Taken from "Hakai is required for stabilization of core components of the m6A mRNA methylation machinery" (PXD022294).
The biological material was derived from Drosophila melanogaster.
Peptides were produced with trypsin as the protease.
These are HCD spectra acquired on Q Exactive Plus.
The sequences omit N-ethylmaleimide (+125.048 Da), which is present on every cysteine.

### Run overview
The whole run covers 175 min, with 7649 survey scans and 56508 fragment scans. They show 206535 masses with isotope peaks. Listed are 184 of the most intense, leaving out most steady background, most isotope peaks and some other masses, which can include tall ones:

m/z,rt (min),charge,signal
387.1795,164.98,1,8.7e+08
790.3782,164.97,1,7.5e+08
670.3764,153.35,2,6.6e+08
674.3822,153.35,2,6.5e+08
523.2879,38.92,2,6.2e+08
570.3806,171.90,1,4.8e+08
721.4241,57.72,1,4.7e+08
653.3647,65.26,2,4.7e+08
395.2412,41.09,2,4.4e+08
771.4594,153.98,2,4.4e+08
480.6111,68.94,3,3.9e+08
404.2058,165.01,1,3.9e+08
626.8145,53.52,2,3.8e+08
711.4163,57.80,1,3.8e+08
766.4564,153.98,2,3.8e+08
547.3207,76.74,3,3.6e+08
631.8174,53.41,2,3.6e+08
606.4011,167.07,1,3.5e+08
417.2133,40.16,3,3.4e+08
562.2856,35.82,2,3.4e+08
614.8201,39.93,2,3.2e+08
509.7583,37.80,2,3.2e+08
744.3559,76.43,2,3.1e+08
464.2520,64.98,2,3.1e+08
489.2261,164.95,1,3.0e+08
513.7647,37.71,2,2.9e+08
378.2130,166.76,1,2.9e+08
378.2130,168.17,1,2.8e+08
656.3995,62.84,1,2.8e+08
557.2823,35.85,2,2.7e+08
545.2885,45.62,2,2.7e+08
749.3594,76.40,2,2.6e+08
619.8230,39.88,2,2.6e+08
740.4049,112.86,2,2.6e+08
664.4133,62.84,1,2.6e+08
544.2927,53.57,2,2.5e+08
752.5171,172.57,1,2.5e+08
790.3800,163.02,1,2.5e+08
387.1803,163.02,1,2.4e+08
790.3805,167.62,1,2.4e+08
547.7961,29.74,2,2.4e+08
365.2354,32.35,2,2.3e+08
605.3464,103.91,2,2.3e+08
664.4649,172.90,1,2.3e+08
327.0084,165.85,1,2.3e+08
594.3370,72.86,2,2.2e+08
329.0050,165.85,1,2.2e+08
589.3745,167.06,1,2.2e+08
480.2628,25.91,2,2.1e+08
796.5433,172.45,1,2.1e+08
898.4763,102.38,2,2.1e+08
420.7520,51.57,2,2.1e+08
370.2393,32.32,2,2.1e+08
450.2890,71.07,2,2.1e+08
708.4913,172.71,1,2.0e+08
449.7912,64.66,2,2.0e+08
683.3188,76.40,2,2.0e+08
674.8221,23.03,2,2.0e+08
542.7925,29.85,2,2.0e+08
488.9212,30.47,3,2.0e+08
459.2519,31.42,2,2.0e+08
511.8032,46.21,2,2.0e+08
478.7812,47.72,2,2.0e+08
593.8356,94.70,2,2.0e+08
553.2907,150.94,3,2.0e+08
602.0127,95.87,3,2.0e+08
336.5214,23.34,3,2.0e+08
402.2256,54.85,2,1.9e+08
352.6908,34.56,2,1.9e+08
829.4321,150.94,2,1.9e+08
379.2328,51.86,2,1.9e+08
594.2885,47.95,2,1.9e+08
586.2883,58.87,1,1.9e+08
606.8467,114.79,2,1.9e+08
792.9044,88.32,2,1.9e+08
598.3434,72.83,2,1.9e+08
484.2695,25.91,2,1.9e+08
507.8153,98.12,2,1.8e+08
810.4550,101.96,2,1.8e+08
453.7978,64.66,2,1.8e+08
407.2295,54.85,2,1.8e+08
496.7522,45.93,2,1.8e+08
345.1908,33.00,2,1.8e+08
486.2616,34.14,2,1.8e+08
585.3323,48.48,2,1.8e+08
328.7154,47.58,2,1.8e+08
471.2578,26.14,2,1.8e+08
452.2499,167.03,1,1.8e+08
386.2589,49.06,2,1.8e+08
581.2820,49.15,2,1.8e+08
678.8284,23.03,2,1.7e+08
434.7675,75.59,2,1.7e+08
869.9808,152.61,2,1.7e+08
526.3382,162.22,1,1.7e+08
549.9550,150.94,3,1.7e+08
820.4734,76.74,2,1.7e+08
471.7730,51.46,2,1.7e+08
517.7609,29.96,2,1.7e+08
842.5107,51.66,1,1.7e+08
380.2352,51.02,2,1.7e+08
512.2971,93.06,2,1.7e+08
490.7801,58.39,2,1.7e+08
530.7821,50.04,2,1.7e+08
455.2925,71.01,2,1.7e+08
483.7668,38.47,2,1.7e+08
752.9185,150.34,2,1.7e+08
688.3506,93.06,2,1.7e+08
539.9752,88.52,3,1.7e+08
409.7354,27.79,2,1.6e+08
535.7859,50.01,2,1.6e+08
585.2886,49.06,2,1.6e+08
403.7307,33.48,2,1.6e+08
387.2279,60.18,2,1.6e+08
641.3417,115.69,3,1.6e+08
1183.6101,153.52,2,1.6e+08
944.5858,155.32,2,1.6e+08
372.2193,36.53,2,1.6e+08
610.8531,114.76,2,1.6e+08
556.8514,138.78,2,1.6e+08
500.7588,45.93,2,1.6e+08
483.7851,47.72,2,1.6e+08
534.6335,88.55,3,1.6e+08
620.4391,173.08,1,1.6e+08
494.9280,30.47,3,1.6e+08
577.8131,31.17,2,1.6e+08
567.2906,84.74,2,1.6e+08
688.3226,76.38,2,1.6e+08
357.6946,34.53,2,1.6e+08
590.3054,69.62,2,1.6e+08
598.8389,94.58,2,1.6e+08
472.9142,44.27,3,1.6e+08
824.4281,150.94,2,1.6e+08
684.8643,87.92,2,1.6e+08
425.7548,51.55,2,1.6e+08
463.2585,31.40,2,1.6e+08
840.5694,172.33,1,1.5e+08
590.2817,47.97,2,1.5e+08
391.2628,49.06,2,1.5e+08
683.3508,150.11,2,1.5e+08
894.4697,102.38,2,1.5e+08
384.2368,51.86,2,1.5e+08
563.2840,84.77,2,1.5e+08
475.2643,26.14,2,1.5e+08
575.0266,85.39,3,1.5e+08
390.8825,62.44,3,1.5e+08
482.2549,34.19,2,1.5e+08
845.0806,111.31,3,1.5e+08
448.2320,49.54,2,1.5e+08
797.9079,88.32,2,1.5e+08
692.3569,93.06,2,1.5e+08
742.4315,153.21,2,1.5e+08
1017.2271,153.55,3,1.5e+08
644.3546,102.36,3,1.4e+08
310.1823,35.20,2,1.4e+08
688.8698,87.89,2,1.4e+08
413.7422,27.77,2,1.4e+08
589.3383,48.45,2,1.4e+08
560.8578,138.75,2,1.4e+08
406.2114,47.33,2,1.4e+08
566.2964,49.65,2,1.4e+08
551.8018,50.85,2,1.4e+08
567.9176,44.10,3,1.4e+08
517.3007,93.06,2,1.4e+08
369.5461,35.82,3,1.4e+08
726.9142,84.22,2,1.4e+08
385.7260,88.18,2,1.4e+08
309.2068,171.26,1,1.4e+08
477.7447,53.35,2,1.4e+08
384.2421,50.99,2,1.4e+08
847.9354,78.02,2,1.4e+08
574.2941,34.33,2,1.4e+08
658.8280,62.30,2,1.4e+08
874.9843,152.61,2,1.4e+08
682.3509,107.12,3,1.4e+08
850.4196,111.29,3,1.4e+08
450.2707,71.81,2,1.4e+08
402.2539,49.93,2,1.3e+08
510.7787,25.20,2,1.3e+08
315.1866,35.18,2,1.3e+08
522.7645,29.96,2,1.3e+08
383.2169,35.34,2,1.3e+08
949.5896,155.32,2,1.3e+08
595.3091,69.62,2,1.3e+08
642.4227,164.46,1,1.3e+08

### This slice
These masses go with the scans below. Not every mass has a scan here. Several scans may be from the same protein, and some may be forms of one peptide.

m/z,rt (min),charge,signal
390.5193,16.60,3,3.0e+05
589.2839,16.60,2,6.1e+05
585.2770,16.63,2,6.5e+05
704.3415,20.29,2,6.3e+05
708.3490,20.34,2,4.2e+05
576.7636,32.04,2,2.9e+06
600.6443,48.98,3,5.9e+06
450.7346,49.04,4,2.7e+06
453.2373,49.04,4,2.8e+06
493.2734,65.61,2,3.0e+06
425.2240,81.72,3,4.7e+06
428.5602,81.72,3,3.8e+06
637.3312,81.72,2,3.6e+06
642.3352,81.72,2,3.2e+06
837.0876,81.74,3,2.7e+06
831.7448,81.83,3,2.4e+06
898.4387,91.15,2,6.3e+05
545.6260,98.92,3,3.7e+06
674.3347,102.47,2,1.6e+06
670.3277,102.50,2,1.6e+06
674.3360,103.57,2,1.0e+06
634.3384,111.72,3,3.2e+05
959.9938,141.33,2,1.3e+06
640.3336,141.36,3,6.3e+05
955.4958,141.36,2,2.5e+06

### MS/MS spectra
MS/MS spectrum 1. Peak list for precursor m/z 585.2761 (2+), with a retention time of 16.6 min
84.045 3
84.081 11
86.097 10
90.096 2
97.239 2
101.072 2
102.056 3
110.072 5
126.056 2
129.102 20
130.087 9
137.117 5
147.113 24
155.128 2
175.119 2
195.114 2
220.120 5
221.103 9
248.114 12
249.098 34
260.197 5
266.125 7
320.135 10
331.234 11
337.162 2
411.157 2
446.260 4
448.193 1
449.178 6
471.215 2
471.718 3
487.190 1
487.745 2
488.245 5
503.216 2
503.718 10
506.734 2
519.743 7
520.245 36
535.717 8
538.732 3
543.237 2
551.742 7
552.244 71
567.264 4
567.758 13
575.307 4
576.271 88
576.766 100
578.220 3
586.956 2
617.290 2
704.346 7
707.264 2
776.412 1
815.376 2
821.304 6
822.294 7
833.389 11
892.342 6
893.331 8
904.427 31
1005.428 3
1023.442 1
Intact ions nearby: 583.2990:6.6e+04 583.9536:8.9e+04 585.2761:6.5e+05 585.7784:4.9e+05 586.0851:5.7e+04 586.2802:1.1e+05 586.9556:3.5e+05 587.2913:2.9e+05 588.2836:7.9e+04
Assignment: QHAEEEDALK (99%)
Source protein: LD29542p (Rbsn-5, Q9VLS5)
Ion assignments:
| m/z | ion |
|---|---|
| 576.766 | precursor-17^2 |
| 576.271 | precursor-18^2 |
| 249.098 | b(2)-17 |
| 904.427 | y(8) |
| 147.113 | y(1) |
| 129.102 | y(1)-18 |
| 248.114 | b(2)-18 |
| 84.081 | imm K-17 |
| 833.389 | y(7) |
| 331.234 | y(3) |
| 86.097 | imm L/I |
| 320.135 | b(3)-17 |
| 130.087 | y(1)-17 |
| 893.331 | b(8)-17 |
| 266.125 | b(2) |
| 704.346 | y(6) |
| 822.294 | b(7)-17 |
| 892.342 | b(8)-18 |
| 449.178 | b(4)-17 |
| 821.304 | b(7)-18 |
| 260.197 | y(2) |
| 110.072 | imm H |
| 446.260 | y(4) |
| 575.307 | y(5) |
| 84.045 | imm E-18 |
| 1005.428 | b(9)-18 |
| 102.056 | imm E |
| 578.220 | b(5)-17 |
| 101.072 | a(1) |
| 411.157 | b(7)-18^2 |
| 337.162 | b(3) |
| 815.376 | y(7)-18 |
| 503.216 | b(9)-18^2 |
| 707.264 | b(6)-17 |
| 448.193 | b(4)-18 |
| 1023.442 | b(9) |

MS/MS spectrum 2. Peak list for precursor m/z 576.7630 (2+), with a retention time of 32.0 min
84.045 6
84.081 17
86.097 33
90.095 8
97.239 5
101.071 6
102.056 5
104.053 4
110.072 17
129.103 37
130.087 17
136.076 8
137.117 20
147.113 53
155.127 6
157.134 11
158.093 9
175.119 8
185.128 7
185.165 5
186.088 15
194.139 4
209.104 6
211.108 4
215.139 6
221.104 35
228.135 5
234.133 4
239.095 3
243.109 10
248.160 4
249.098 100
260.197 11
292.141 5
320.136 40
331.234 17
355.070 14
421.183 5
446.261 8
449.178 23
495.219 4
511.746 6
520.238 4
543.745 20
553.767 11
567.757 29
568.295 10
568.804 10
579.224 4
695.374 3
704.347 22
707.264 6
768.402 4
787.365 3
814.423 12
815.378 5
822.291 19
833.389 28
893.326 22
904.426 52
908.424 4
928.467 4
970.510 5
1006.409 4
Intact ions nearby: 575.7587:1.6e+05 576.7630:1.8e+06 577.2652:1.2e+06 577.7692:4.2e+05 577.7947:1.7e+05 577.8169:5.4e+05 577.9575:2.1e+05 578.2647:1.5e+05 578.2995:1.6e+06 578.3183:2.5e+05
Relative to scan 1, this peptide measures about 17.03 Da lighter. Recurring here: that scan's y(1), y(2), y(3), y(4), y(6), y(7) and y(8). Moved by the same mass: scan 1's b(2) to 249.098, b(3) to 320.136, b(9) to 1006.409.
Assignment: [Gln->pyro-Glu]-QHAEEEDALK (99%)
Source protein: LD29542p (Rbsn-5, Q9VLS5)
Ion assignments:
| m/z | ion |
|---|---|
| 249.098 | b(2) |
| 147.113 | y(1) |
| 904.426 | y(8) |
| 320.136 | b(3) |
| 129.103 | y(1)-18 |
| 221.104 | a(2) |
| 86.097 | imm L/I |
| 567.757 | precursor-18^2 |
| 833.389 | y(7) |
| 449.178 | b(4) |
| 704.347 | y(6) |
| 893.326 | b(8) |
| 822.291 | b(7) |
| 84.081 | imm K-17 |
| 331.234 | y(3) |
| 130.087 | y(1)-17 |
| 110.072 | imm H |
| 260.197 | y(2) |
| 157.134 | internal AL-28 |
| 446.261 | y(4) |
| 185.128 | internal AL |
| 707.264 | b(6) |
| 101.071 | imm Q |
| 84.045 | a(1) |
| 209.104 | internal HA |
| 421.183 | a(4) |
| 292.141 | a(3) |
| 815.378 | y(7)-18 |
| 102.056 | imm E |
| 1006.409 | b(9) |

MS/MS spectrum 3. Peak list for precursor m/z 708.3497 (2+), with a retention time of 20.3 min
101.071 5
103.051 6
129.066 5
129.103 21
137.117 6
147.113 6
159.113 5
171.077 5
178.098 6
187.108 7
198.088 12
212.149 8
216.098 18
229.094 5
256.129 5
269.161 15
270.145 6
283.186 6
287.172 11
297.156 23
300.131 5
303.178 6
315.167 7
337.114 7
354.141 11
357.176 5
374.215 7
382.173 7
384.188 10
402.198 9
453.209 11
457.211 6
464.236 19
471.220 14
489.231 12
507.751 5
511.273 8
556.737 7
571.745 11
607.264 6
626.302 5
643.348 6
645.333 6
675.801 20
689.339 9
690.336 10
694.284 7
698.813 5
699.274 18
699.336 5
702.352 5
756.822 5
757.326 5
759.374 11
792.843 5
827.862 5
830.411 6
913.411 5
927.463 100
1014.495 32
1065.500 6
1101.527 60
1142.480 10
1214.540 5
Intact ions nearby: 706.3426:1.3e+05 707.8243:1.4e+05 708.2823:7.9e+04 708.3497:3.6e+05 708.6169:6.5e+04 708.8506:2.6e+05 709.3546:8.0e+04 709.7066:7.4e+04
Assignment: GASVSSPAGSSSSAAGK[Label:13C(6)15N(2)] (99%)
Source protein: LD29542p (Rbsn-5, Q9VLS5)
Ion assignments:
| m/z | ion |
|---|---|
| 927.463 | y(11) |
| 1101.527 | y(13) |
| 1014.495 | y(12) |
| 297.156 | b(4)-18 |
| 464.236 | y(11)^2 |
| 216.098 | b(3) |
| 471.220 | b(6)-18 |
| 198.088 | b(3)-18 |
| 489.231 | b(6) |
| 287.172 | a(4) |
| 759.374 | y(9) |
| 384.188 | b(5)-18 |
| 402.198 | b(5) |
| 212.149 | y(2) |
| 315.167 | b(4) |
| 187.108 | internal SV |
| 137.117 | y(1)-18 |
| 830.411 | y(10) |
| 283.186 | y(3) |
| 507.751 | y(12)^2 |
| 129.066 | b(2) |
| 256.129 | internal SPA |
| 702.352 | y(8) |
| 159.113 | internal SV-28 |
| 699.336 | precursor-18^2 |
| 101.071 | a(2) |

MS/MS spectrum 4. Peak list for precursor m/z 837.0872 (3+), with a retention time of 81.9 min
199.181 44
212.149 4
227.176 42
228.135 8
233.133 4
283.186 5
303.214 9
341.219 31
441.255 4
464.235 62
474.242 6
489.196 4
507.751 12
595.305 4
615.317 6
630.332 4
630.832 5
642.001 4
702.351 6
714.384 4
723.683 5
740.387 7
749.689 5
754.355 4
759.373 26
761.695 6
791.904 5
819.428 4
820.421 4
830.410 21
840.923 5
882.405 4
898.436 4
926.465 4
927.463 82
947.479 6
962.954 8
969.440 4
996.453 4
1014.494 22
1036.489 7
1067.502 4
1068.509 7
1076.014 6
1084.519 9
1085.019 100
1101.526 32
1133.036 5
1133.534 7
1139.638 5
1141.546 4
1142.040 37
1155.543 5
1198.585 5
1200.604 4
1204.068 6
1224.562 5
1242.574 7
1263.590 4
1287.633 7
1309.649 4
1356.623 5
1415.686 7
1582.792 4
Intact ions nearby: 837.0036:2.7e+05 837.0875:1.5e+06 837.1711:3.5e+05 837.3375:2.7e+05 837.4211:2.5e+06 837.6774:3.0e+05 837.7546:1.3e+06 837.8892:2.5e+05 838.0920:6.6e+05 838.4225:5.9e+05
Against scan 3, the neutral mass is about 1093.55 Da heavier. Shared peaks include that scan's y(8), y(9), y(10), y(11), y(11)^2, y(12), y(12)^2 and y(13). Shifted by that mass: scan 3's b(3) to 1309.649 (b(12) here), b(6) to 1582.792 (b(15) here).
Assignment: ILNPFEDEK[Label:13C(6)15N(2)]GASVSSPAGSSSSAAGK[Label:13C(6)15N(2)] (99%)
Source protein: LD29542p (Rbsn-5, Q9VLS5)
Ion assignments:
| m/z | ion |
|---|---|
| 1085.019 | y(23)^2 |
| 927.463 | y(11) |
| 464.235 | y(11)^2 |
| 199.181 | a(2) |
| 227.176 | b(2) |
| 1142.040 | y(24)^2 |
| 1101.526 | y(13) |
| 341.219 | b(3) |
| 759.373 | y(9) |
| 1014.494 | y(12) |
| 830.410 | y(10) |
| 507.751 | y(12)^2 |
| 228.135 | internal LN |
| 962.954 | y(21)^2 |
| 1036.489 | y(22)^2 |
| 1133.534 | y(24)-17^2 |
| 1415.686 | y(17) |
| 1287.633 | y(15) |
| 615.317 | y(7) |
| 761.695 | y(24)^3 |
| 702.351 | y(8) |
| 1076.014 | y(23)-18^2 |
| 1198.585 | y(25)^2 |
| 723.683 | y(23)^3 |
| 840.923 | y(19)^2 |
| 283.186 | y(3) |
| 1133.036 | y(24)-18^2 |
| 791.904 | b(15)^2 |
| 898.436 | y(20)^2 |
| 1309.649 | b(12) |
| 754.355 | internal PFEDEK[Label:13C(6)15N(2)] |
| 441.255 | y(5) |
| 1582.792 | b(15) |
| 489.196 | internal PFED |
| 714.384 | b(6) |
| 212.149 | y(2) |
| 1200.604 | y(14) |

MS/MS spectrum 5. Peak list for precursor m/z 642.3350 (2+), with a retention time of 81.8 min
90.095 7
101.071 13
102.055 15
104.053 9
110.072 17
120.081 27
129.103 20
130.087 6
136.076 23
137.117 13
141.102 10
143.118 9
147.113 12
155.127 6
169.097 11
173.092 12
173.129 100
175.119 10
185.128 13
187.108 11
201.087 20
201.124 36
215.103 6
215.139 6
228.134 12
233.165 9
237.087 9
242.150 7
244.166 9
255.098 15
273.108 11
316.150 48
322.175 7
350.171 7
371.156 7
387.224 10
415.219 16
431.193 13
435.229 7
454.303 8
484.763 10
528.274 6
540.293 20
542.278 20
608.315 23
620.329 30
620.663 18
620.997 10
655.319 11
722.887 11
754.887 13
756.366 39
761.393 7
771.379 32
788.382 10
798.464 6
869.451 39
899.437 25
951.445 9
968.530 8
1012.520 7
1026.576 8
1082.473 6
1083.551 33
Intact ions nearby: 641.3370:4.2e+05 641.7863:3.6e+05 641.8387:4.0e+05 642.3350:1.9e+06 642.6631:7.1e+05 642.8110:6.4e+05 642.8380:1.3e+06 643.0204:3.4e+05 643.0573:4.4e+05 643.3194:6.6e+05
Assignment: SIDVLTDHFAR[Label:13C(6)15N(4)] (99%)
Source protein: LD29542p (Rbsn-5, Q9VLS5)
Ion assignments:
| m/z | ion |
|---|---|
| 173.129 | a(2) |
| 316.150 | b(3) |
| 756.366 | y(6) |
| 869.451 | y(7) |
| 201.124 | b(2) |
| 1083.551 | y(9) |
| 120.081 | imm F |
| 540.293 | y(4) |
| 542.278 | y(9)^2 |
| 110.072 | imm H |
| 415.219 | b(4) |
| 185.128 | y(1) |
| 655.319 | y(5) |
| 187.108 | internal DV-28 |
| 387.224 | a(4) |
| 484.763 | y(8)^2 |
| 435.229 | y(7)^2 |
| 215.103 | internal DV |
| 215.139 | internal LT |

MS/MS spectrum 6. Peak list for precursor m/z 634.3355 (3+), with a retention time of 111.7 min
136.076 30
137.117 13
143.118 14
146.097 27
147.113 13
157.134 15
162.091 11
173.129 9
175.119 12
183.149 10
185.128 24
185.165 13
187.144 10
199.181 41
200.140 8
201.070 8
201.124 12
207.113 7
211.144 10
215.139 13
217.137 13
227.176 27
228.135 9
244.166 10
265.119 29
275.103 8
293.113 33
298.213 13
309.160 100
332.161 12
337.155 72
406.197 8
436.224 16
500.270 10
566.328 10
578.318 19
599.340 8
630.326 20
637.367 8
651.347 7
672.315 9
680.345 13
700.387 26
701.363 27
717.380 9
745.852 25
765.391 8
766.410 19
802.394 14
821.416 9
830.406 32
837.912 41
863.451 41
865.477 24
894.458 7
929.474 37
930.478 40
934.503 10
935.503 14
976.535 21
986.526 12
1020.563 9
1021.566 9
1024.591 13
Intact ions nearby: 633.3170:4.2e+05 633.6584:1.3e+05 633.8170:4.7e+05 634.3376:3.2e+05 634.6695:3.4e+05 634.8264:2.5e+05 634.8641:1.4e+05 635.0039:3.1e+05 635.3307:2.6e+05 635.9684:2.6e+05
Assignment: ILAIFCEPGSREEALK (95%)
Source protein: LD29542p (Rbsn-5, Q9VLS5)
Ion assignments:
| m/z | ion |
|---|---|
| 837.912 | y(14)^2 |
| 199.181 | a(2) |
| 227.176 | b(2) |
| 745.852 | y(12)^2 |
| 802.394 | y(13)^2 |
| 298.213 | b(3) |
| 147.113 | y(1) |
| 986.526 | y(9) |
| 672.315 | y(11)^2 |
| 894.458 | y(15)^2 |

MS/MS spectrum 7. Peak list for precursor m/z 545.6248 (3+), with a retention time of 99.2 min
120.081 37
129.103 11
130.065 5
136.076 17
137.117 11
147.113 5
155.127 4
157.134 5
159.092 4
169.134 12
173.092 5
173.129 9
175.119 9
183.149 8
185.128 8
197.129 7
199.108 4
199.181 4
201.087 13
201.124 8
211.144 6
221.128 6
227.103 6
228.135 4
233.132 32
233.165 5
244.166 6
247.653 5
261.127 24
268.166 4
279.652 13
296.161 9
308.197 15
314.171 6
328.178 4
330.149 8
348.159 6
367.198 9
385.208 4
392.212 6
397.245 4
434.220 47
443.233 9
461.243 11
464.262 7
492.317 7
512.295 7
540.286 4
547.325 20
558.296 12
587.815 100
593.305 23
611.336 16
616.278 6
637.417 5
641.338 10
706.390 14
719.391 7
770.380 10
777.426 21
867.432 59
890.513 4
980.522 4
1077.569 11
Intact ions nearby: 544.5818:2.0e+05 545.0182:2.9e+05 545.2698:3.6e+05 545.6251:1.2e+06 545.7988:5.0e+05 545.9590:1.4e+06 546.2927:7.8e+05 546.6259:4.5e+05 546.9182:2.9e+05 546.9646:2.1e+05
Assignment: M[Oxidation]LSLPPLPEESHIR (99%)
Source protein: LD29542p (Rbsn-5, Q9VLS5)
Ion assignments:
| m/z | ion |
|---|---|
| 587.815 | y(10)^2 |
| 867.432 | y(7) |
| 434.220 | y(7)^2 |
| 233.132 | a(2) |
| 261.127 | b(2) |
| 308.197 | internal LPP |
| 558.296 | b(5) |
| 461.243 | b(4) |
| 1077.569 | y(9) |
| 641.338 | y(5) |
| 770.380 | y(6) |
| 173.129 | internal LS-28 |
| 175.119 | y(1) |
| 443.233 | b(4)-18 |
| 201.124 | internal LS |
| 330.149 | b(3)-18 |
| 183.149 | internal LP-28 |
| 512.295 | y(4) |
| 197.129 | b(2)-64 |
| 348.159 | b(3) |
| 211.144 | internal LP |
| 227.103 | internal PE |
| 199.108 | internal PE-28 |
| 540.286 | b(5)-18 |
| 980.522 | y(8) |
| 397.245 | b(4)-64 |

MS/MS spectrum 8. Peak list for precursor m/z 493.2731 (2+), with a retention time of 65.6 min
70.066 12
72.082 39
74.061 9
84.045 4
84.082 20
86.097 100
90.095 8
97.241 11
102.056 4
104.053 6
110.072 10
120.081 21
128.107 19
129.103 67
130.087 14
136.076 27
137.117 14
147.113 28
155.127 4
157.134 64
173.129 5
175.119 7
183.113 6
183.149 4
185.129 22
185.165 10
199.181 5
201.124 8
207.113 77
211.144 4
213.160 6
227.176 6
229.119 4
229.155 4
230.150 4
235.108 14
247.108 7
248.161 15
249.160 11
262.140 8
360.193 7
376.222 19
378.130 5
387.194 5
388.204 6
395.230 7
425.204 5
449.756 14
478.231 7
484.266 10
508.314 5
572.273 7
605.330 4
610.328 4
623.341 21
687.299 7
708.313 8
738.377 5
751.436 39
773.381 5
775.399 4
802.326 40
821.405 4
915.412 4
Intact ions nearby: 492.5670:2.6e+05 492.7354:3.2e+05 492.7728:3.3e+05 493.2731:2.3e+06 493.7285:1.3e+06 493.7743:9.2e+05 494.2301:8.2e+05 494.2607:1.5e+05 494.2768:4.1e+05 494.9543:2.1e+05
Assignment: SFKDIFTK (99%)
Source protein: LD29542p (Rbsn-5, Q9VLS5)
Ion assignments:
| m/z | ion |
|---|---|
| 86.097 | imm L/I |
| 207.113 | a(2) |
| 129.103 | y(1)-18 |
| 751.436 | y(6) |
| 147.113 | y(1) |
| 120.081 | imm F |
| 623.341 | y(5) |
| 84.082 | imm K-17 |
| 376.222 | y(6)^2 |
| 248.161 | y(2) |
| 130.087 | y(1)-17 |
| 449.756 | y(7)^2 |
| 235.108 | b(2) |
| 484.266 | precursor-18^2 |
| 74.061 | imm T |
| 201.124 | internal DI-28 |
| 478.231 | b(4) |
| 395.230 | y(3) |
| 738.377 | b(6) |
| 508.314 | y(4) |
| 605.330 | y(5)-18 |
| 229.119 | internal DI |
| 230.150 | y(2)-18 |
Looks chimeric with: ALDDFYDK, charge 2, m/z 493.73; its peaks: b(2) 185.129, y(2) 262.140, y(3) 425.204, y(4) 572.273, y(5) 687.299, y(6) 802.326, y(7) 915.412

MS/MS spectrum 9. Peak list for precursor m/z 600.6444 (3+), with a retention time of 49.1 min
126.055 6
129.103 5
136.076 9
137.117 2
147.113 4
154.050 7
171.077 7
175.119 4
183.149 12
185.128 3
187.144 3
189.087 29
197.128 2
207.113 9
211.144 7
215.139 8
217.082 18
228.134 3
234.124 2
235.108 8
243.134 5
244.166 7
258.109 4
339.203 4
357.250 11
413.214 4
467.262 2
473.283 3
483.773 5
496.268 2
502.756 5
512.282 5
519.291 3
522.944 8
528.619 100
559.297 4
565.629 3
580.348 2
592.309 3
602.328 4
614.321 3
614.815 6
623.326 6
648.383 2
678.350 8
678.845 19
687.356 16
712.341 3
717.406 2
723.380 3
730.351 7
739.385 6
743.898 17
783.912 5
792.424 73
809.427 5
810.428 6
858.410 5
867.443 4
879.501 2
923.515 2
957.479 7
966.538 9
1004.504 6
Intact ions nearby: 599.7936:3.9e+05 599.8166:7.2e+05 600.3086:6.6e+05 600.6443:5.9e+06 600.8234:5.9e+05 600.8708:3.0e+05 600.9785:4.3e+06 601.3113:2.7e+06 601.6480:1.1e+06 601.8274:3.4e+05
Assignment: SEPLQQLHQHENAIR (99%)
Source protein: LD29542p (Rbsn-5, Q9VLS5)
Ion assignments:
| m/z | ion |
|---|---|
| 528.619 | y(13)^3 |
| 792.424 | y(13)^2 |
| 189.087 | a(2) |
| 678.845 | y(11)-17^2 |
| 217.082 | b(2) |
| 743.898 | y(12)^2 |
| 687.356 | y(11)^2 |
| 183.149 | internal PL-28 |
| 678.350 | y(11)-18^2 |
| 211.144 | internal PL |
| 623.326 | y(10)^2 |
| 739.385 | y(6) |
| 1004.504 | y(8) |
| 614.815 | y(10)-17^2 |
| 502.756 | y(8)^2 |
| 783.912 | y(13)-17^2 |
| 175.119 | y(1) |
| 559.297 | y(9)^2 |
| 339.203 | internal PLQ |
| 867.443 | y(7) |
| 602.328 | y(5) |
| 473.283 | y(4) |
| 614.321 | y(10)-18^2 |
| 712.341 | b(12)-18^2 |
| 185.128 | internal AI |
| 717.406 | internal PLQQLH |
| 496.268 | y(12)^3 |
| 580.348 | internal PLQQL |
| 467.262 | internal PLQQ |
Looks chimeric with: YASSANLHLPK, charge 2, m/z 600.82; its peaks: y(1) 147.113, b(2) 235.108, y(2) 244.166, y(3) 357.250, y(8) 879.501, b(9) 957.479, y(9) 966.538

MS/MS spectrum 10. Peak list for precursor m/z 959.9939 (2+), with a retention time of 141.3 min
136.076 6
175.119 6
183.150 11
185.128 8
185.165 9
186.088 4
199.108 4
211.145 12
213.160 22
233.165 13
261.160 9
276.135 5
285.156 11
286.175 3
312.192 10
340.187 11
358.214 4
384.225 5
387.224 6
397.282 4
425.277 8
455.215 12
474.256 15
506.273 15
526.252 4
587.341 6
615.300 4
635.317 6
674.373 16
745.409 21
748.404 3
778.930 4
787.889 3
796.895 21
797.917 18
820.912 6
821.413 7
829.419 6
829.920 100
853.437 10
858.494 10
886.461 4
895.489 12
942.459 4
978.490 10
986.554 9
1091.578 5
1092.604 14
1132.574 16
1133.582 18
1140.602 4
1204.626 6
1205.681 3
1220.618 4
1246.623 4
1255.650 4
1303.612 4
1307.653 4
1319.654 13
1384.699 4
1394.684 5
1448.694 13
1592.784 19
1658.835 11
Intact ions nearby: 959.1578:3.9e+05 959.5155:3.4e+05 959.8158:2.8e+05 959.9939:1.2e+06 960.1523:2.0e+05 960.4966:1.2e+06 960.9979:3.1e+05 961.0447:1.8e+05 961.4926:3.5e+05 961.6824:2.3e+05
Assignment: FLPLEDAM[Oxidation]QLASLSTTR[Label:13C(6)15N(4)] (99%)
Source protein: LD29542p (Rbsn-5, Q9VLS5)
Ion assignments:
| m/z | ion |
|---|---|
| 829.920 | y(15)^2 |
| 745.409 | y(7) |
| 797.917 | y(15)-64^2 |
| 1133.582 | y(10) |
| 674.373 | y(6) |
| 474.256 | y(4) |
| 1319.654 | y(12) |
| 233.165 | a(2) |
| 1448.694 | y(13) |
| 455.215 | internal PLED |
| 211.145 | internal LP |
| 1658.835 | y(15) |
| 340.187 | internal PLE |
| 183.150 | internal LP-28 |
| 858.494 | y(8) |
| 986.554 | y(9) |
| 261.160 | b(2) |
| 185.128 | y(1) |
| 821.413 | y(15)-17^2 |
| 1204.626 | y(11) |
| 587.341 | y(5) |
| 820.912 | y(15)-18^2 |
| 387.224 | y(3) |
| 1255.650 | y(12)-64 |
| 1384.699 | y(13)-64 |
| 358.214 | b(3) |
| 526.252 | internal PLEDA |
| 886.461 | y(16)^2 |
| 286.175 | y(2) |

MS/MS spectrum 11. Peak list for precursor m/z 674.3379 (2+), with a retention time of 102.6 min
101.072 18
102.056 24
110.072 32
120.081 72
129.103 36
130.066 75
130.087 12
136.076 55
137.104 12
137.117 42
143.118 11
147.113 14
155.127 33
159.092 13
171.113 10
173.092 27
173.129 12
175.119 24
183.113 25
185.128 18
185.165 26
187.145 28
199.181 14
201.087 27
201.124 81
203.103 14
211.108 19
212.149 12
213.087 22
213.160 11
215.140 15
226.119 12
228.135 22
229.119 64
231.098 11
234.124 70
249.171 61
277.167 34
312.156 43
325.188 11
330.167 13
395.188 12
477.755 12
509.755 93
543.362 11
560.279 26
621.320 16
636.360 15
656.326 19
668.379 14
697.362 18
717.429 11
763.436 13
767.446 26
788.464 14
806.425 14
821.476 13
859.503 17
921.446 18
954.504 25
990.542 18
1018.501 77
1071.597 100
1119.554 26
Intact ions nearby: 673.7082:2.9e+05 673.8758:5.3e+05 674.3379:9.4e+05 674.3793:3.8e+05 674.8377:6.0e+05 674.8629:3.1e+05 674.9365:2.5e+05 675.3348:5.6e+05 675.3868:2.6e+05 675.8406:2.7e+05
Assignment: EVTPDLDM[Oxidation]YLK[Label:13C(6)15N(2)] (99%)
Source protein: LD29542p (Rbsn-5, Q9VLS5)
Ion assignments:
| m/z | ion |
|---|---|
| 509.755 | y(8)^2 |
| 201.124 | a(2) |
| 1018.501 | y(8) |
| 229.119 | b(2) |
| 136.076 | imm Y |
| 312.156 | b(3)-18 |
| 137.117 | y(1)-18 |
| 155.127 | y(1) |
| 560.279 | y(9)^2 |
| 1119.554 | y(9) |
| 954.504 | y(8)-64 |
| 102.056 | a(1) |
| 211.108 | b(2)-18 |
| 921.446 | y(7) |
| 806.425 | y(6) |
| 330.167 | b(3) |
| 477.755 | y(8)-64^2 |

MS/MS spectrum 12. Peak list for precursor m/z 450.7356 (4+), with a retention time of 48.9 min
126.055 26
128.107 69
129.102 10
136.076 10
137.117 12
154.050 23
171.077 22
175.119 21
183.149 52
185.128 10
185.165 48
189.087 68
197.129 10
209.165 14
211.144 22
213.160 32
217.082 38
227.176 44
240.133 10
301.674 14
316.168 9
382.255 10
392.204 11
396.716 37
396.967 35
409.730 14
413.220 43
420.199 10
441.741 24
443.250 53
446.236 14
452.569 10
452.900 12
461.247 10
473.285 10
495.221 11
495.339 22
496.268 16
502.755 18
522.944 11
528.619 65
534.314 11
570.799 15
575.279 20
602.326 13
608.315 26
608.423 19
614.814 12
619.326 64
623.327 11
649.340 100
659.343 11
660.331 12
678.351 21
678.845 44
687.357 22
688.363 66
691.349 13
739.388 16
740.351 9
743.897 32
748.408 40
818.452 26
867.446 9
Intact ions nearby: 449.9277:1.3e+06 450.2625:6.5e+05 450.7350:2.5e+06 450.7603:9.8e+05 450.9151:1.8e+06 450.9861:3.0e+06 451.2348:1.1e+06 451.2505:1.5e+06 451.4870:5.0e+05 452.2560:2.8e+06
Same neutral mass as scan 9, at another charge and at about the same time. Recurring here: that scan's y(6), y(7), y(8)^2, y(10)^2, y(11)^2, y(12)^2, y(12)^3 and y(13)^3.
Assignment: SEPLQQLHQHENAIR (99%)
Source protein: LD29542p (Rbsn-5, Q9VLS5)
Ion assignments:
| m/z | ion |
|---|---|
| 189.087 | a(2) |
| 528.619 | y(13)^3 |
| 678.845 | y(11)-17^2 |
| 217.082 | b(2) |
| 396.716 | y(13)^4 |
| 396.967 | y(13)^4 M+1 |
| 743.897 | y(12)^2 |
| 687.357 | y(11)^2 |
| 175.119 | y(1) |
| 678.351 | y(11)-18^2 |
| 502.755 | y(8)^2 |
| 739.388 | y(6) |
| 496.268 | y(12)^3 |
| 446.236 | precursor-18^4 |
| 602.326 | y(5) |
| 614.814 | y(10)-17^2 |
| 623.327 | y(10)^2 |
| 473.285 | y(4) |
| 867.446 | y(7) |

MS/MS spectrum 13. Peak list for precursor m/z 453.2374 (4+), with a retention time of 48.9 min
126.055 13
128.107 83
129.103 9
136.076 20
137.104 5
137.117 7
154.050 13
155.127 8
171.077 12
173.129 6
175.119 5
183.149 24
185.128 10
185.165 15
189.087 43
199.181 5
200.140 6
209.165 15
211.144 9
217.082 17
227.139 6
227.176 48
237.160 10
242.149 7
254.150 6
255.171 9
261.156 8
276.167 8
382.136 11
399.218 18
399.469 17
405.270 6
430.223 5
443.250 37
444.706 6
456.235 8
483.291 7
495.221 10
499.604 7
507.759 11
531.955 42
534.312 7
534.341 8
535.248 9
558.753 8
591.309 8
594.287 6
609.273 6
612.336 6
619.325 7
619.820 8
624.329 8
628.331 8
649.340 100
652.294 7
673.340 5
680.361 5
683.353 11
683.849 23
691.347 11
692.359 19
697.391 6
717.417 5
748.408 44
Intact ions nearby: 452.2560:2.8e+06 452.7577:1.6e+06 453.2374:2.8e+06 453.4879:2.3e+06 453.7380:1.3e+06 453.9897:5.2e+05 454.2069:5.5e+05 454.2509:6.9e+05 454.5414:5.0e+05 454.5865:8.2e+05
Compared with scan 12, this peptide measures about 10.01 Da heavier. Recurring here: that scan's b(2). Shifted by that mass, divided by the ion's charge: that scan's y(1) to 185.128, y(4) to 483.291, y(5) to 612.336, y(8)^2 to 507.759, y(10)^2 to 628.331.
Assignment: SEPLQQLHQHENAIR[Label:13C(6)15N(4)] (99%)
Source protein: LD29542p (Rbsn-5, Q9VLS5)
Ion assignments:
| m/z | ion |
|---|---|
| 189.087 | a(2) |
| 531.955 | y(13)^3 |
| 683.849 | y(11)-17^2 |
| 692.359 | y(11)^2 |
| 399.218 | y(13)^4 |
| 217.082 | b(2) |
| 399.469 | y(13)^4 M+1 |
| 683.353 | y(11)-18^2 |
| 507.759 | y(8)^2 |
| 185.128 | y(1) |
| 628.331 | y(10)^2 |
| 619.820 | y(10)-17^2 |
| 483.291 | y(4) |
| 499.604 | y(12)^3 |
| 242.149 | y(4)^2 |
| 619.325 | y(10)-18^2 |
| 612.336 | y(5) |
| 430.223 | y(7)-18^2 |

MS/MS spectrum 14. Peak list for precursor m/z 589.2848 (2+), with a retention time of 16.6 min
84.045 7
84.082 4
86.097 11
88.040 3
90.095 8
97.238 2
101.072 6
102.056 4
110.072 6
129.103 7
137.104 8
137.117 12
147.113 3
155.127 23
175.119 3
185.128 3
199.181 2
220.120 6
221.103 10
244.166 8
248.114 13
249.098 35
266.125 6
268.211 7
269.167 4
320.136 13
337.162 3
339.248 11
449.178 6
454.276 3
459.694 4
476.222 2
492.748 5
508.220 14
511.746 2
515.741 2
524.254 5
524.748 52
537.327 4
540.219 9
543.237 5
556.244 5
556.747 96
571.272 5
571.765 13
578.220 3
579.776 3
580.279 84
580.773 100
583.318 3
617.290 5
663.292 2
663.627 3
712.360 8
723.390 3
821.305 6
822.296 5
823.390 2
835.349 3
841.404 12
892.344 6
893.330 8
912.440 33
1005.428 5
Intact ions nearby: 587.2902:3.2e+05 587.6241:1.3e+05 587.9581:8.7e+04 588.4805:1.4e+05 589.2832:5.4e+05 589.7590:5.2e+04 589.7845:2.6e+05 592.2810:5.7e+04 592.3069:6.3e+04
Relative to scan 1, this peptide measures about 8.02 Da heavier. Recurring here: scan 1's b(2) and b(3). Moved by the same mass: that scan's y(1) to 155.127, y(2) to 268.211, y(3) to 339.248, y(4) to 454.276, y(5) to 583.318.
Assignment: QHAEEEDALK[Label:13C(6)15N(2)] (99%)
Source protein: LD29542p (Rbsn-5, Q9VLS5)
Ion assignments:
| m/z | ion |
|---|---|
| 580.773 | precursor-17^2 |
| 580.279 | precursor-18^2 |
| 249.098 | b(2)-17 |
| 912.440 | y(8) |
| 155.127 | y(1) |
| 320.136 | b(3)-17 |
| 248.114 | b(2)-18 |
| 841.404 | y(7) |
| 137.117 | y(1)-18 |
| 86.097 | imm L/I |
| 339.248 | y(3) |
| 712.360 | y(6) |
| 893.330 | b(8)-17 |
| 84.045 | imm E-18 |
| 268.211 | y(2) |
| 101.072 | a(1) |
| 110.072 | imm H |
| 892.344 | b(8)-18 |
| 449.178 | b(4)-17 |
| 266.125 | b(2) |
| 821.305 | b(7)-18 |
| 822.296 | b(7)-17 |
| 1005.428 | b(9)-18 |
| 102.056 | imm E |
| 337.162 | b(3) |
| 578.220 | b(5)-17 |
| 454.276 | y(4) |
| 185.128 | internal AL |
| 583.318 | y(5) |
| 88.040 | imm D |
| 823.390 | y(7)-18 |

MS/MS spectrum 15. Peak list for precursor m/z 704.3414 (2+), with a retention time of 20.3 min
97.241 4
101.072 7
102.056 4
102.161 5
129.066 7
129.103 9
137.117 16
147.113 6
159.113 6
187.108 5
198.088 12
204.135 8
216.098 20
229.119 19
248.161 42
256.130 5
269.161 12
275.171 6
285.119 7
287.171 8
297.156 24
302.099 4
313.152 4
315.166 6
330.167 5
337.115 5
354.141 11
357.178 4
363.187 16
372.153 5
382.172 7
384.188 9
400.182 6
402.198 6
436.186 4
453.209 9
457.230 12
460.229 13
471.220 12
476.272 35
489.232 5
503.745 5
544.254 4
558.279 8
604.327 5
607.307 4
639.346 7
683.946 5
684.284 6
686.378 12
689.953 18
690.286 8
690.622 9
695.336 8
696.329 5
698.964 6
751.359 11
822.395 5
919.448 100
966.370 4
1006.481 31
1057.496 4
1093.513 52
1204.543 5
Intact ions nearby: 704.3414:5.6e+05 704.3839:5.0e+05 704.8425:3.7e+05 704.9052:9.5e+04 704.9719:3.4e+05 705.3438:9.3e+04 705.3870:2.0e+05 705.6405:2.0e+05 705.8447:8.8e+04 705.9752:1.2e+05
Relative to scan 3, this peptide measures about 8.02 Da lighter. Recurring here: scan 3's b(2), b(3), b(4), b(5) and b(6). Shifted by that mass: that scan's y(2) to 204.135, y(3) to 275.171, y(9) to 751.359, y(10) to 822.395, y(11) to 919.448.
Assignment: GASVSSPAGSSSSAAGK (99%)
Source protein: LD29542p (Rbsn-5, Q9VLS5)
Ion assignments:
| m/z | ion |
|---|---|
| 919.448 | y(11) |
| 1093.513 | y(13) |
| 1006.481 | y(12) |
| 297.156 | b(4)-18 |
| 216.098 | b(3) |
| 460.229 | y(11)^2 |
| 198.088 | b(3)-18 |
| 471.220 | b(6)-18 |
| 751.359 | y(9) |
| 129.103 | y(1)-18 |
| 384.188 | b(5)-18 |
| 695.336 | precursor-18^2 |
| 287.171 | a(4) |
| 204.135 | y(2) |
| 129.066 | b(2) |
| 101.072 | a(2) |
| 147.113 | y(1) |
| 402.198 | b(5) |
| 400.182 | internal PAGSS |
| 315.166 | b(4) |
| 275.171 | y(3) |
| 256.130 | internal SPA |
| 696.329 | b(9)-18 |
| 822.395 | y(10) |
| 1204.543 | b(15) |
| 503.745 | y(12)^2 |
| 187.108 | y(2)-17 |
| 489.232 | b(6) |
| 607.307 | y(7) |
| 313.152 | internal SPAG |

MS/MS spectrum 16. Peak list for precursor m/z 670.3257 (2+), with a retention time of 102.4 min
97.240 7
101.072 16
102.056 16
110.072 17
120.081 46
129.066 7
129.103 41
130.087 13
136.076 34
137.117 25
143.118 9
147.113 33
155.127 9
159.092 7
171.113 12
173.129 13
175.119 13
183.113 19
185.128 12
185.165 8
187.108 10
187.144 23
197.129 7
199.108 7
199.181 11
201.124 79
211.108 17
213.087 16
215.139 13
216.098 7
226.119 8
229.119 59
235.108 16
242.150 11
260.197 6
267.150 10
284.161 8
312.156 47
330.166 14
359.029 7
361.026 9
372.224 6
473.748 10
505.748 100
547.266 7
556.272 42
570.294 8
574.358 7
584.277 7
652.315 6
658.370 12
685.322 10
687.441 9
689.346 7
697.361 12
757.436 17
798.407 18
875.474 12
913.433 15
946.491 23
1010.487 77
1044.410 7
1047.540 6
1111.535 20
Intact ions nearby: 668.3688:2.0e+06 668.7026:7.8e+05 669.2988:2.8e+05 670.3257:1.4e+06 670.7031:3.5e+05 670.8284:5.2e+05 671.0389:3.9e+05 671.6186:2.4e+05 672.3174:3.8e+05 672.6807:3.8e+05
Against scan 11, this peptide measures about 8.02 Da lighter. The peaks in common include that scan's b(2) and b(3). Shifted by that mass, divided by the ion's charge: that scan's y(6) to 798.407, y(7) to 913.433, y(8) to 1010.487, y(8)^2 to 505.748, y(9) to 1111.535.
Assignment: EVTPDLDM[Oxidation]YLK (99%)
Source protein: LD29542p (Rbsn-5, Q9VLS5)
Ion assignments:
| m/z | ion |
|---|---|
| 505.748 | y(8)^2 |
| 201.124 | a(2) |
| 1010.487 | y(8) |
| 229.119 | b(2) |
| 312.156 | b(3)-18 |
| 556.272 | y(9)^2 |
| 129.103 | y(1)-18 |
| 136.076 | imm Y |
| 147.113 | y(1) |
| 946.491 | y(8)-64 |
| 1111.535 | y(9) |
| 798.407 | y(6) |
| 211.108 | b(2)-18 |
| 102.056 | a(1) |
| 213.087 | internal PD |
| 913.433 | y(7) |
| 330.166 | b(3) |
| 130.087 | y(1)-17 |
| 171.113 | internal TP-28 |
| 685.322 | y(5) |
| 473.748 | y(8)-64^2 |
| 570.294 | y(4) |
| 199.108 | internal TP |
| 547.266 | y(9)-18^2 |
| 1047.540 | y(9)-64 |
| 260.197 | y(2) |

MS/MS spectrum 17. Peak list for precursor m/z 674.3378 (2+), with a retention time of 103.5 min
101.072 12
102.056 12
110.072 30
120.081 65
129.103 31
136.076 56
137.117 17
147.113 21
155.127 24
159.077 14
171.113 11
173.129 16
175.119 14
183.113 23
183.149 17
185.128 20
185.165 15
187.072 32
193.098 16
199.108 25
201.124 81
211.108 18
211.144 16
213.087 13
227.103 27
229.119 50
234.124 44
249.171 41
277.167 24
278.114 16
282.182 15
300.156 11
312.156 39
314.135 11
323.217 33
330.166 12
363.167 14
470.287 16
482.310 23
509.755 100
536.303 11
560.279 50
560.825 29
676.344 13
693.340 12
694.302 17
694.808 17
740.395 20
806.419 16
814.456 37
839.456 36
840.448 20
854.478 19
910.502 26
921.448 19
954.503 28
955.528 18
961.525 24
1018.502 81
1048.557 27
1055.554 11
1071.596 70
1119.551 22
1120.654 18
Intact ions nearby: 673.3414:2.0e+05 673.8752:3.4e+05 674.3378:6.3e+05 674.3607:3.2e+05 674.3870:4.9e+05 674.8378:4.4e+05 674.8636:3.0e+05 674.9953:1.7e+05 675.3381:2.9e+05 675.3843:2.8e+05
Same precursor as scan 11. Recurring here: scan 11's b(3), y(1), y(6), y(7), y(8), y(8)^2, y(9) and y(9)^2.
Assignment: EVTPDLDM[Oxidation]YLK[Label:13C(6)15N(2)] (99%)
Source protein: LD29542p (Rbsn-5, Q9VLS5)
Ion assignments:
| m/z | ion |
|---|---|
| 509.755 | y(8)^2 |
| 1018.502 | y(8) |
| 201.124 | a(2) |
| 136.076 | imm Y |
| 560.279 | y(9)^2 |
| 229.119 | b(2) |
| 312.156 | b(3)-18 |
| 954.503 | y(8)-64 |
| 155.127 | y(1) |
| 1119.551 | y(9) |
| 921.448 | y(7) |
| 211.108 | b(2)-18 |
| 137.117 | y(1)-18 |
| 806.419 | y(6) |
| 330.166 | b(3) |
| 102.056 | a(1) |
| 693.340 | y(5) |
| 1055.554 | y(9)-64 |
| 314.135 | internal TPD |

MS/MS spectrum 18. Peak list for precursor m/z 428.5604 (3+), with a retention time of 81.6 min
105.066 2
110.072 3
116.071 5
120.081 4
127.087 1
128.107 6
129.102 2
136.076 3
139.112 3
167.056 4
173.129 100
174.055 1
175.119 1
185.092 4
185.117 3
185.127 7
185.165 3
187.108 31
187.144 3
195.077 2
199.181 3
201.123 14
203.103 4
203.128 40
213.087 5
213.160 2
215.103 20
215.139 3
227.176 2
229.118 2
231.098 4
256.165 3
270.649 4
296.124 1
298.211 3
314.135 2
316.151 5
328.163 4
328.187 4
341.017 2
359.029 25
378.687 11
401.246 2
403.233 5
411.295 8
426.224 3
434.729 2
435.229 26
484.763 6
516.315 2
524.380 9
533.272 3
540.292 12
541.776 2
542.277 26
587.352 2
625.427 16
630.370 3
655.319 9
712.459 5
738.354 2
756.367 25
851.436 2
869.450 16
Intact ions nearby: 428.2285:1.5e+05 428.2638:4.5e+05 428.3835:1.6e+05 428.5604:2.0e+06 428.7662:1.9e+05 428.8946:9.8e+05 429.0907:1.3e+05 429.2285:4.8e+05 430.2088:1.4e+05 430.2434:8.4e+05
Same neutral mass as scan 5, in a different charge state and at about the same time. Recurring here: that scan's y(1), y(4), y(5), y(6), y(7), y(7)^2, y(8)^2 and y(9)^2.
Assignment: SIDVLTDHFAR[Label:13C(6)15N(4)] (99%)
Source protein: LD29542p (Rbsn-5, Q9VLS5)
Ion assignments:
| m/z | ion |
|---|---|
| 173.129 | a(2) |
| 187.108 | internal DV-28 |
| 435.229 | y(7)^2 |
| 542.277 | y(9)^2 |
| 756.367 | y(6) |
| 215.103 | internal DV |
| 869.450 | y(7) |
| 201.123 | b(2) |
| 540.292 | y(4) |
| 378.687 | y(6)^2 |
| 655.319 | y(5) |
| 185.127 | y(1) |
| 484.763 | y(8)^2 |
| 403.233 | y(3) |
| 316.151 | b(3) |
| 120.081 | imm F |
| 328.163 | y(5)^2 |
| 328.187 | internal IDV |
| 270.649 | y(4)^2 |
| 185.165 | internal VL-28 |
| 533.272 | y(9)-18^2 |
| 215.139 | internal LT |
| 110.072 | imm H |
| 256.165 | y(2) |
| 426.224 | y(7)-18^2 |
| 187.144 | internal LT-28 |
| 738.354 | y(6)-18 |
| 229.118 | internal ID |
| 851.436 | y(7)-18 |
| 213.160 | internal VL |

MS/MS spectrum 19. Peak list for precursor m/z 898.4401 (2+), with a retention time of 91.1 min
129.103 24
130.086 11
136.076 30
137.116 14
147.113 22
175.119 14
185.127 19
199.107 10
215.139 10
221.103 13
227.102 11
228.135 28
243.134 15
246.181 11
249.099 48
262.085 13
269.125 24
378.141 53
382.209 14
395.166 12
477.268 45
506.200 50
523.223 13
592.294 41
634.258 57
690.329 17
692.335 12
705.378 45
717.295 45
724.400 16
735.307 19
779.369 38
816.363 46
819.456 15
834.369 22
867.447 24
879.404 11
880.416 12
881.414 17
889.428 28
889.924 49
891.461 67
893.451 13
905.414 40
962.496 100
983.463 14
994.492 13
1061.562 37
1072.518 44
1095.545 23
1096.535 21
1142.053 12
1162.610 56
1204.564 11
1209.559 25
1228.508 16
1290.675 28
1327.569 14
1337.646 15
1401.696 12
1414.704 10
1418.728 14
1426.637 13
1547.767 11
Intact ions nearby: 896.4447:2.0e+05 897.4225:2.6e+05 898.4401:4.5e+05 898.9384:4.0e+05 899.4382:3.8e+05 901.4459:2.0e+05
Assignment: [Gln->pyro-Glu]-QHEQQTVAWLDGSSVK (99%)
Source protein: LD29542p (Rbsn-5, Q9VLS5)
Ion assignments:
| m/z | ion |
|---|---|
| 962.496 | y(9) |
| 891.461 | y(8) |
| 634.258 | b(5) |
| 1162.610 | y(11) |
| 378.141 | b(3) |
| 506.200 | b(4) |
| 889.924 | precursor-17^2 |
| 249.099 | b(2) |
| 816.363 | b(7)-18 |
| 477.268 | y(5) |
| 717.295 | b(6)-18 |
| 705.378 | y(7) |
| 592.294 | y(6) |
| 905.414 | b(8) |
| 1061.562 | y(10) |
| 1290.675 | y(12) |
| 889.428 | precursor-18^2 |
| 129.103 | y(1)-18 |
| 147.113 | y(1) |
| 834.369 | b(7) |
| 735.307 | b(6) |
| 1418.728 | y(13) |
| 221.103 | a(2) |
| 523.223 | internal HEQQ |
| 1401.696 | y(13)-17 |
| 395.166 | internal HEQ |
| 1547.767 | y(14) |
| 246.181 | y(2) |
| 130.086 | y(1)-17 |

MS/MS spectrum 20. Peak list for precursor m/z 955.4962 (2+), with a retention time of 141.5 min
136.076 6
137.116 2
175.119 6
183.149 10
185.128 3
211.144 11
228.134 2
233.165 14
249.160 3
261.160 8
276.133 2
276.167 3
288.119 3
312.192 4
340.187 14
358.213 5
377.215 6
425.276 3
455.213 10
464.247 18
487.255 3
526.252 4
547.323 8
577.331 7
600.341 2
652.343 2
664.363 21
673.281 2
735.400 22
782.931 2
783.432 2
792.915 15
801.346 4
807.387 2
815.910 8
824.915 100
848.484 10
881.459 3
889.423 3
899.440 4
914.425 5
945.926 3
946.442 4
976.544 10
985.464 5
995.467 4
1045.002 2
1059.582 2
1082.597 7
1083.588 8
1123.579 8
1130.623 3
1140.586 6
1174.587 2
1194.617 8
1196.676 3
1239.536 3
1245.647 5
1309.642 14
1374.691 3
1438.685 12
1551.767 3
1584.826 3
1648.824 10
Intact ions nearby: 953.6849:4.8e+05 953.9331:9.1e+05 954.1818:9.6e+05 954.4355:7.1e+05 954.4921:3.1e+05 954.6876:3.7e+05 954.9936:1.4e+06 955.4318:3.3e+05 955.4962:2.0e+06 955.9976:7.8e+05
Assignment: FLPLEDAM[Oxidation]QLASLSTTR at M+1 (99%)
Source protein: LD29542p (Rbsn-5, Q9VLS5)
Ion assignments:
| m/z | ion |
|---|---|
| 824.915 | y(15)^2 |
| 735.400 | y(7) |
| 664.363 | y(6) |
| 464.247 | y(4) |
| 792.915 | y(15)-64^2 |
| 340.187 | internal PLE |
| 1309.642 | y(12) |
| 233.165 | a(2) |
| 1438.685 | y(13) |
| 211.144 | internal LP |
| 455.213 | internal PLED |
| 848.484 | y(8) |
| 183.149 | internal LP-28 |
| 976.544 | y(9) |
| 1648.824 | y(15) |
| 1123.579 | y(10) |
| 1194.617 | y(11) |
| 261.160 | b(2) |
| 815.910 | y(15)-18^2 |
| 577.331 | y(5) |
| 377.215 | y(3) |
| 175.119 | y(1) |
| 358.213 | b(3) |
| 1245.647 | y(12)-64 |
| 526.252 | internal PLEDA |
| 185.128 | internal LA |
| 881.459 | y(16)^2 |
| 276.167 | y(2) |
| 1374.691 | y(13)-64 |
| 1130.623 | y(11)-64 |
| 1551.767 | y(14) |
| 1584.826 | y(15)-64 |
| 1059.582 | y(10)-64 |
| 1174.587 | b(10) |
| 600.341 | b(5) |

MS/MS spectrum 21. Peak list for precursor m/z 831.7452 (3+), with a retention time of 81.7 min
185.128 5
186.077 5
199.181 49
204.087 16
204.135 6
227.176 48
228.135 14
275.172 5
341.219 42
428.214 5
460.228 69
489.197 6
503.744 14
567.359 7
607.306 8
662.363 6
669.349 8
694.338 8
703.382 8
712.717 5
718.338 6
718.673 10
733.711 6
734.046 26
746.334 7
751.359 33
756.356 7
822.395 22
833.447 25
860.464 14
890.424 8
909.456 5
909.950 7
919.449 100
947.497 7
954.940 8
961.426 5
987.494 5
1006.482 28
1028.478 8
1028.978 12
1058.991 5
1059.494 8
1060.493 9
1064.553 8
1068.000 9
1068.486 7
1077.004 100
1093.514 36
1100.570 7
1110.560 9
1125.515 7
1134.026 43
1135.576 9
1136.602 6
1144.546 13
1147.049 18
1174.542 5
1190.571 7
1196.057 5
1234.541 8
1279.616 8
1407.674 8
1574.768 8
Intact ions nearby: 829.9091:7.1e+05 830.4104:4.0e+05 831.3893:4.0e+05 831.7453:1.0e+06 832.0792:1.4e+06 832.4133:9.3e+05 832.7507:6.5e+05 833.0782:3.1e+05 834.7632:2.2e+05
Relative to scan 4, the neutral mass is about 16.03 Da lighter. Shared peaks include scan 4's b(2) and b(3). Moved by the same mass, divided by the ion's charge: that scan's y(20)^2 to 890.424, y(21)^2 to 954.940, y(22)^2 to 1028.478, y(23)^2 to 1077.004, y(23)^3 to 718.338.
Assignment: ILNPFEDEKGASVSSPAGSSSSAAGK (99%)
Source protein: LD29542p (Rbsn-5, Q9VLS5)
Ion assignments:
| m/z | ion |
|---|---|
| 919.449 | y(11) |
| 1077.004 | y(23)^2 |
| 460.228 | y(11)^2 |
| 199.181 | a(2) |
| 227.176 | b(2) |
| 1134.026 | y(24)^2 |
| 341.219 | b(3) |
| 1093.514 | y(13) |
| 751.359 | y(9) |
| 1006.482 | y(12) |
| 822.395 | y(10) |
| 503.744 | y(12)^2 |
| 228.135 | internal LN |
| 1028.978 | y(22)^2 M+1 |
| 718.673 | y(23)^3 M+1 |
| 1068.000 | y(23)-18^2 |
| 890.424 | y(20)^2 |
| 694.338 | y(8) |
| 1028.478 | y(22)^2 |
| 1279.616 | y(15) |
| 607.306 | y(7) |
| 1407.674 | y(17) |
| 1574.768 | b(15) |
| 954.940 | y(21)^2 |
| 756.356 | y(24)^3 |
| 1190.571 | y(25)^2 |
| 1125.515 | y(24)-17^2 |
| 1068.486 | y(23)-17^2 |
| 746.334 | internal PFEDEK |
| 718.338 | y(23)^3 |
| 204.135 | y(2) |
| 489.197 | internal PFED |
| 275.172 | y(3) |

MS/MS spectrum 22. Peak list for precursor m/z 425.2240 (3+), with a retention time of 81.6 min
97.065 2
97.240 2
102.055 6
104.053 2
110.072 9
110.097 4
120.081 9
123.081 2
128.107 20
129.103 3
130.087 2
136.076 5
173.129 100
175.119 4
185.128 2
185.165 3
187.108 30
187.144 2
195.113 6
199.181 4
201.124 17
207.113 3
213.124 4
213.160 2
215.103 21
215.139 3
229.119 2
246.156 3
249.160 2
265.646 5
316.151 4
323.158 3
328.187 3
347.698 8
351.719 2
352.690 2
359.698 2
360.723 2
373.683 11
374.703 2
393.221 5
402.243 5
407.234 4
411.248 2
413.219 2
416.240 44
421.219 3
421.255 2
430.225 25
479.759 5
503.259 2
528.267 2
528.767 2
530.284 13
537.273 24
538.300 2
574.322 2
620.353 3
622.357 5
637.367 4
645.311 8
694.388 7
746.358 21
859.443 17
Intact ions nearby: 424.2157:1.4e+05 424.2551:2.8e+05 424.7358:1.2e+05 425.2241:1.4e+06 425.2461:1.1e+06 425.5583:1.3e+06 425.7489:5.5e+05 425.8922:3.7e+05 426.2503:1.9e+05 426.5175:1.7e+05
Compared with scan 5, this peptide measures about 10.01 Da lighter. The peaks in common include that scan's b(2) and b(3). Moved by the same mass: that scan's y(1) to 175.119, y(4) to 530.284, y(5) to 645.311, y(6) to 746.358, y(7) to 859.443.
Assignment: SIDVLTDHFAR (99%)
Source protein: LD29542p (Rbsn-5, Q9VLS5)
Ion assignments:
| m/z | ion |
|---|---|
| 173.129 | a(2) |
| 187.108 | internal DV-28 |
| 430.225 | y(7)^2 |
| 537.273 | y(9)^2 |
| 746.358 | y(6) |
| 215.103 | internal DV |
| 201.124 | b(2) |
| 859.443 | y(7) |
| 530.284 | y(4) |
| 373.683 | y(6)^2 |
| 110.072 | imm H |
| 120.081 | imm F |
| 645.311 | y(5) |
| 393.221 | y(3) |
| 479.759 | y(8)^2 |
| 265.646 | y(4)^2 |
| 175.119 | y(1) |
| 316.151 | b(3) |
| 328.187 | internal IDV |
| 421.219 | y(7)-18^2 |
| 246.156 | y(2) |
| 185.165 | internal VL-28 |
| 215.139 | internal LT |
| 323.158 | y(5)^2 |
| 528.767 | y(9)-18^2 M+1 |
| 528.267 | y(9)-18^2 |
| 187.144 | internal LT-28 |
| 229.119 | internal ID |
| 213.160 | internal VL |

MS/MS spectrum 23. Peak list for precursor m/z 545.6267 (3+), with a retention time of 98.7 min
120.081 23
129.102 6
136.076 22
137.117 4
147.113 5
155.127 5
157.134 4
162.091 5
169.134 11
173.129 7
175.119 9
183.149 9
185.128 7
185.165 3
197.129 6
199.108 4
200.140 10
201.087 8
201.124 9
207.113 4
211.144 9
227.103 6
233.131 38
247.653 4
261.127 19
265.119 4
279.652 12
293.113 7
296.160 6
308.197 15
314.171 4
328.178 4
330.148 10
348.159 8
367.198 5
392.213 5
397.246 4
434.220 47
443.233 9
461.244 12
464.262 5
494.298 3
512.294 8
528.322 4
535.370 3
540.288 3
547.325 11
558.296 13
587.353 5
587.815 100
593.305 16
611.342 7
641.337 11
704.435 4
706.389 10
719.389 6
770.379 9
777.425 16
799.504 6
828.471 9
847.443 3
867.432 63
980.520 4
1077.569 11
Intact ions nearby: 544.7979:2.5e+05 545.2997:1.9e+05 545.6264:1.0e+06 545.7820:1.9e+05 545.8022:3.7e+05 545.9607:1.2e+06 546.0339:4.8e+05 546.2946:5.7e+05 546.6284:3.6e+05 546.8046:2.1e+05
The same precursor as scan 7 and at about the same time. The peaks in common include that scan's y(4), y(5), y(6), y(7), y(7)^2, y(8), y(9) and y(10)^2.
Assignment: M[Oxidation]LSLPPLPEESHIR (99%)
Source protein: LD29542p (Rbsn-5, Q9VLS5)
Ion assignments:
| m/z | ion |
|---|---|
| 587.815 | y(10)^2 |
| 867.432 | y(7) |
| 434.220 | y(7)^2 |
| 233.131 | a(2) |
| 261.127 | b(2) |
| 308.197 | internal LPP |
| 558.296 | b(5) |
| 461.244 | b(4) |
| 1077.569 | y(9) |
| 641.337 | y(5) |
| 330.148 | b(3)-18 |
| 183.149 | internal LP-28 |
| 201.124 | internal LS |
| 175.119 | y(1) |
| 770.379 | y(6) |
| 443.233 | b(4)-18 |
| 211.144 | internal LP |
| 512.294 | y(4) |
| 348.159 | b(3) |
| 173.129 | internal LS-28 |
| 197.129 | b(2)-64 |
| 227.103 | internal PE |
| 199.108 | internal PE-28 |
| 397.246 | b(4)-64 |
| 704.435 | b(7)-64 |
| 980.520 | y(8) |
| 494.298 | b(5)-64 |
| 540.288 | b(5)-18 |

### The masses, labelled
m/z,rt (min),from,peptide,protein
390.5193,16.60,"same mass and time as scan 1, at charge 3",QHAEEEDALK,Rbsn-5
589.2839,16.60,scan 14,QHAEEEDALK[Label:13C(6)15N(2)],Rbsn-5
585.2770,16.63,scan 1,QHAEEEDALK,Rbsn-5
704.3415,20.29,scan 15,GASVSSPAGSSSSAAGK,Rbsn-5
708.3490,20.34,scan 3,GASVSSPAGSSSSAAGK[Label:13C(6)15N(2)],Rbsn-5
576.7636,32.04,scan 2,[Gln->pyro-Glu]-QHAEEEDALK,Rbsn-5
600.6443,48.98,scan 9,SEPLQQLHQHENAIR,Rbsn-5
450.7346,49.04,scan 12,SEPLQQLHQHENAIR,Rbsn-5
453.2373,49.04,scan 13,SEPLQQLHQHENAIR[Label:13C(6)15N(4)],Rbsn-5
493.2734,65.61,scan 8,SFKDIFTK,Rbsn-5
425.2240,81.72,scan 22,SIDVLTDHFAR,Rbsn-5
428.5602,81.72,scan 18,SIDVLTDHFAR[Label:13C(6)15N(4)],Rbsn-5
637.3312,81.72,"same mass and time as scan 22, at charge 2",SIDVLTDHFAR,Rbsn-5
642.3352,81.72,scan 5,SIDVLTDHFAR[Label:13C(6)15N(4)],Rbsn-5
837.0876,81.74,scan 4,ILNPFEDEK[Label:13C(6)15N(2)]GASVSSPAGSSSSAAGK[Label:13C(6)15N(2)],Rbsn-5
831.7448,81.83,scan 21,ILNPFEDEKGASVSSPAGSSSSAAGK,Rbsn-5
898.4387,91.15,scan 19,[Gln->pyro-Glu]-QHEQQTVAWLDGSSVK,Rbsn-5
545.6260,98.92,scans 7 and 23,M[Oxidation]LSLPPLPEESHIR,Rbsn-5
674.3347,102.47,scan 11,EVTPDLDM[Oxidation]YLK[Label:13C(6)15N(2)],Rbsn-5
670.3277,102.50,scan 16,EVTPDLDM[Oxidation]YLK,Rbsn-5
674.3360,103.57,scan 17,EVTPDLDM[Oxidation]YLK[Label:13C(6)15N(2)],Rbsn-5
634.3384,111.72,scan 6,ILAIFCEPGSREEALK,Rbsn-5
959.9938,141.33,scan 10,FLPLEDAM[Oxidation]QLASLSTTR[Label:13C(6)15N(4)],Rbsn-5
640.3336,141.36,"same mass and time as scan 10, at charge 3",FLPLEDAM[Oxidation]QLASLSTTR[Label:13C(6)15N(4)],Rbsn-5
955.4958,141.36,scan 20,FLPLEDAM[Oxidation]QLASLSTTR at M+1,Rbsn-5

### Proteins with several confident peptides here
- Scans 1, 2, 3, 4, 5, 6, 7, 8, 9, 10, 11, 12, 13, 14, 15, 16, 17, 18, 19, 20, 21, 22 and 23: 11 peptides of LD29542p (Rbsn-5, Q9VLS5). These scans cover residues 34-62, 67-92, 169-184, 216-247, 285-295, 333-348 and 363-376 of its 505 residues.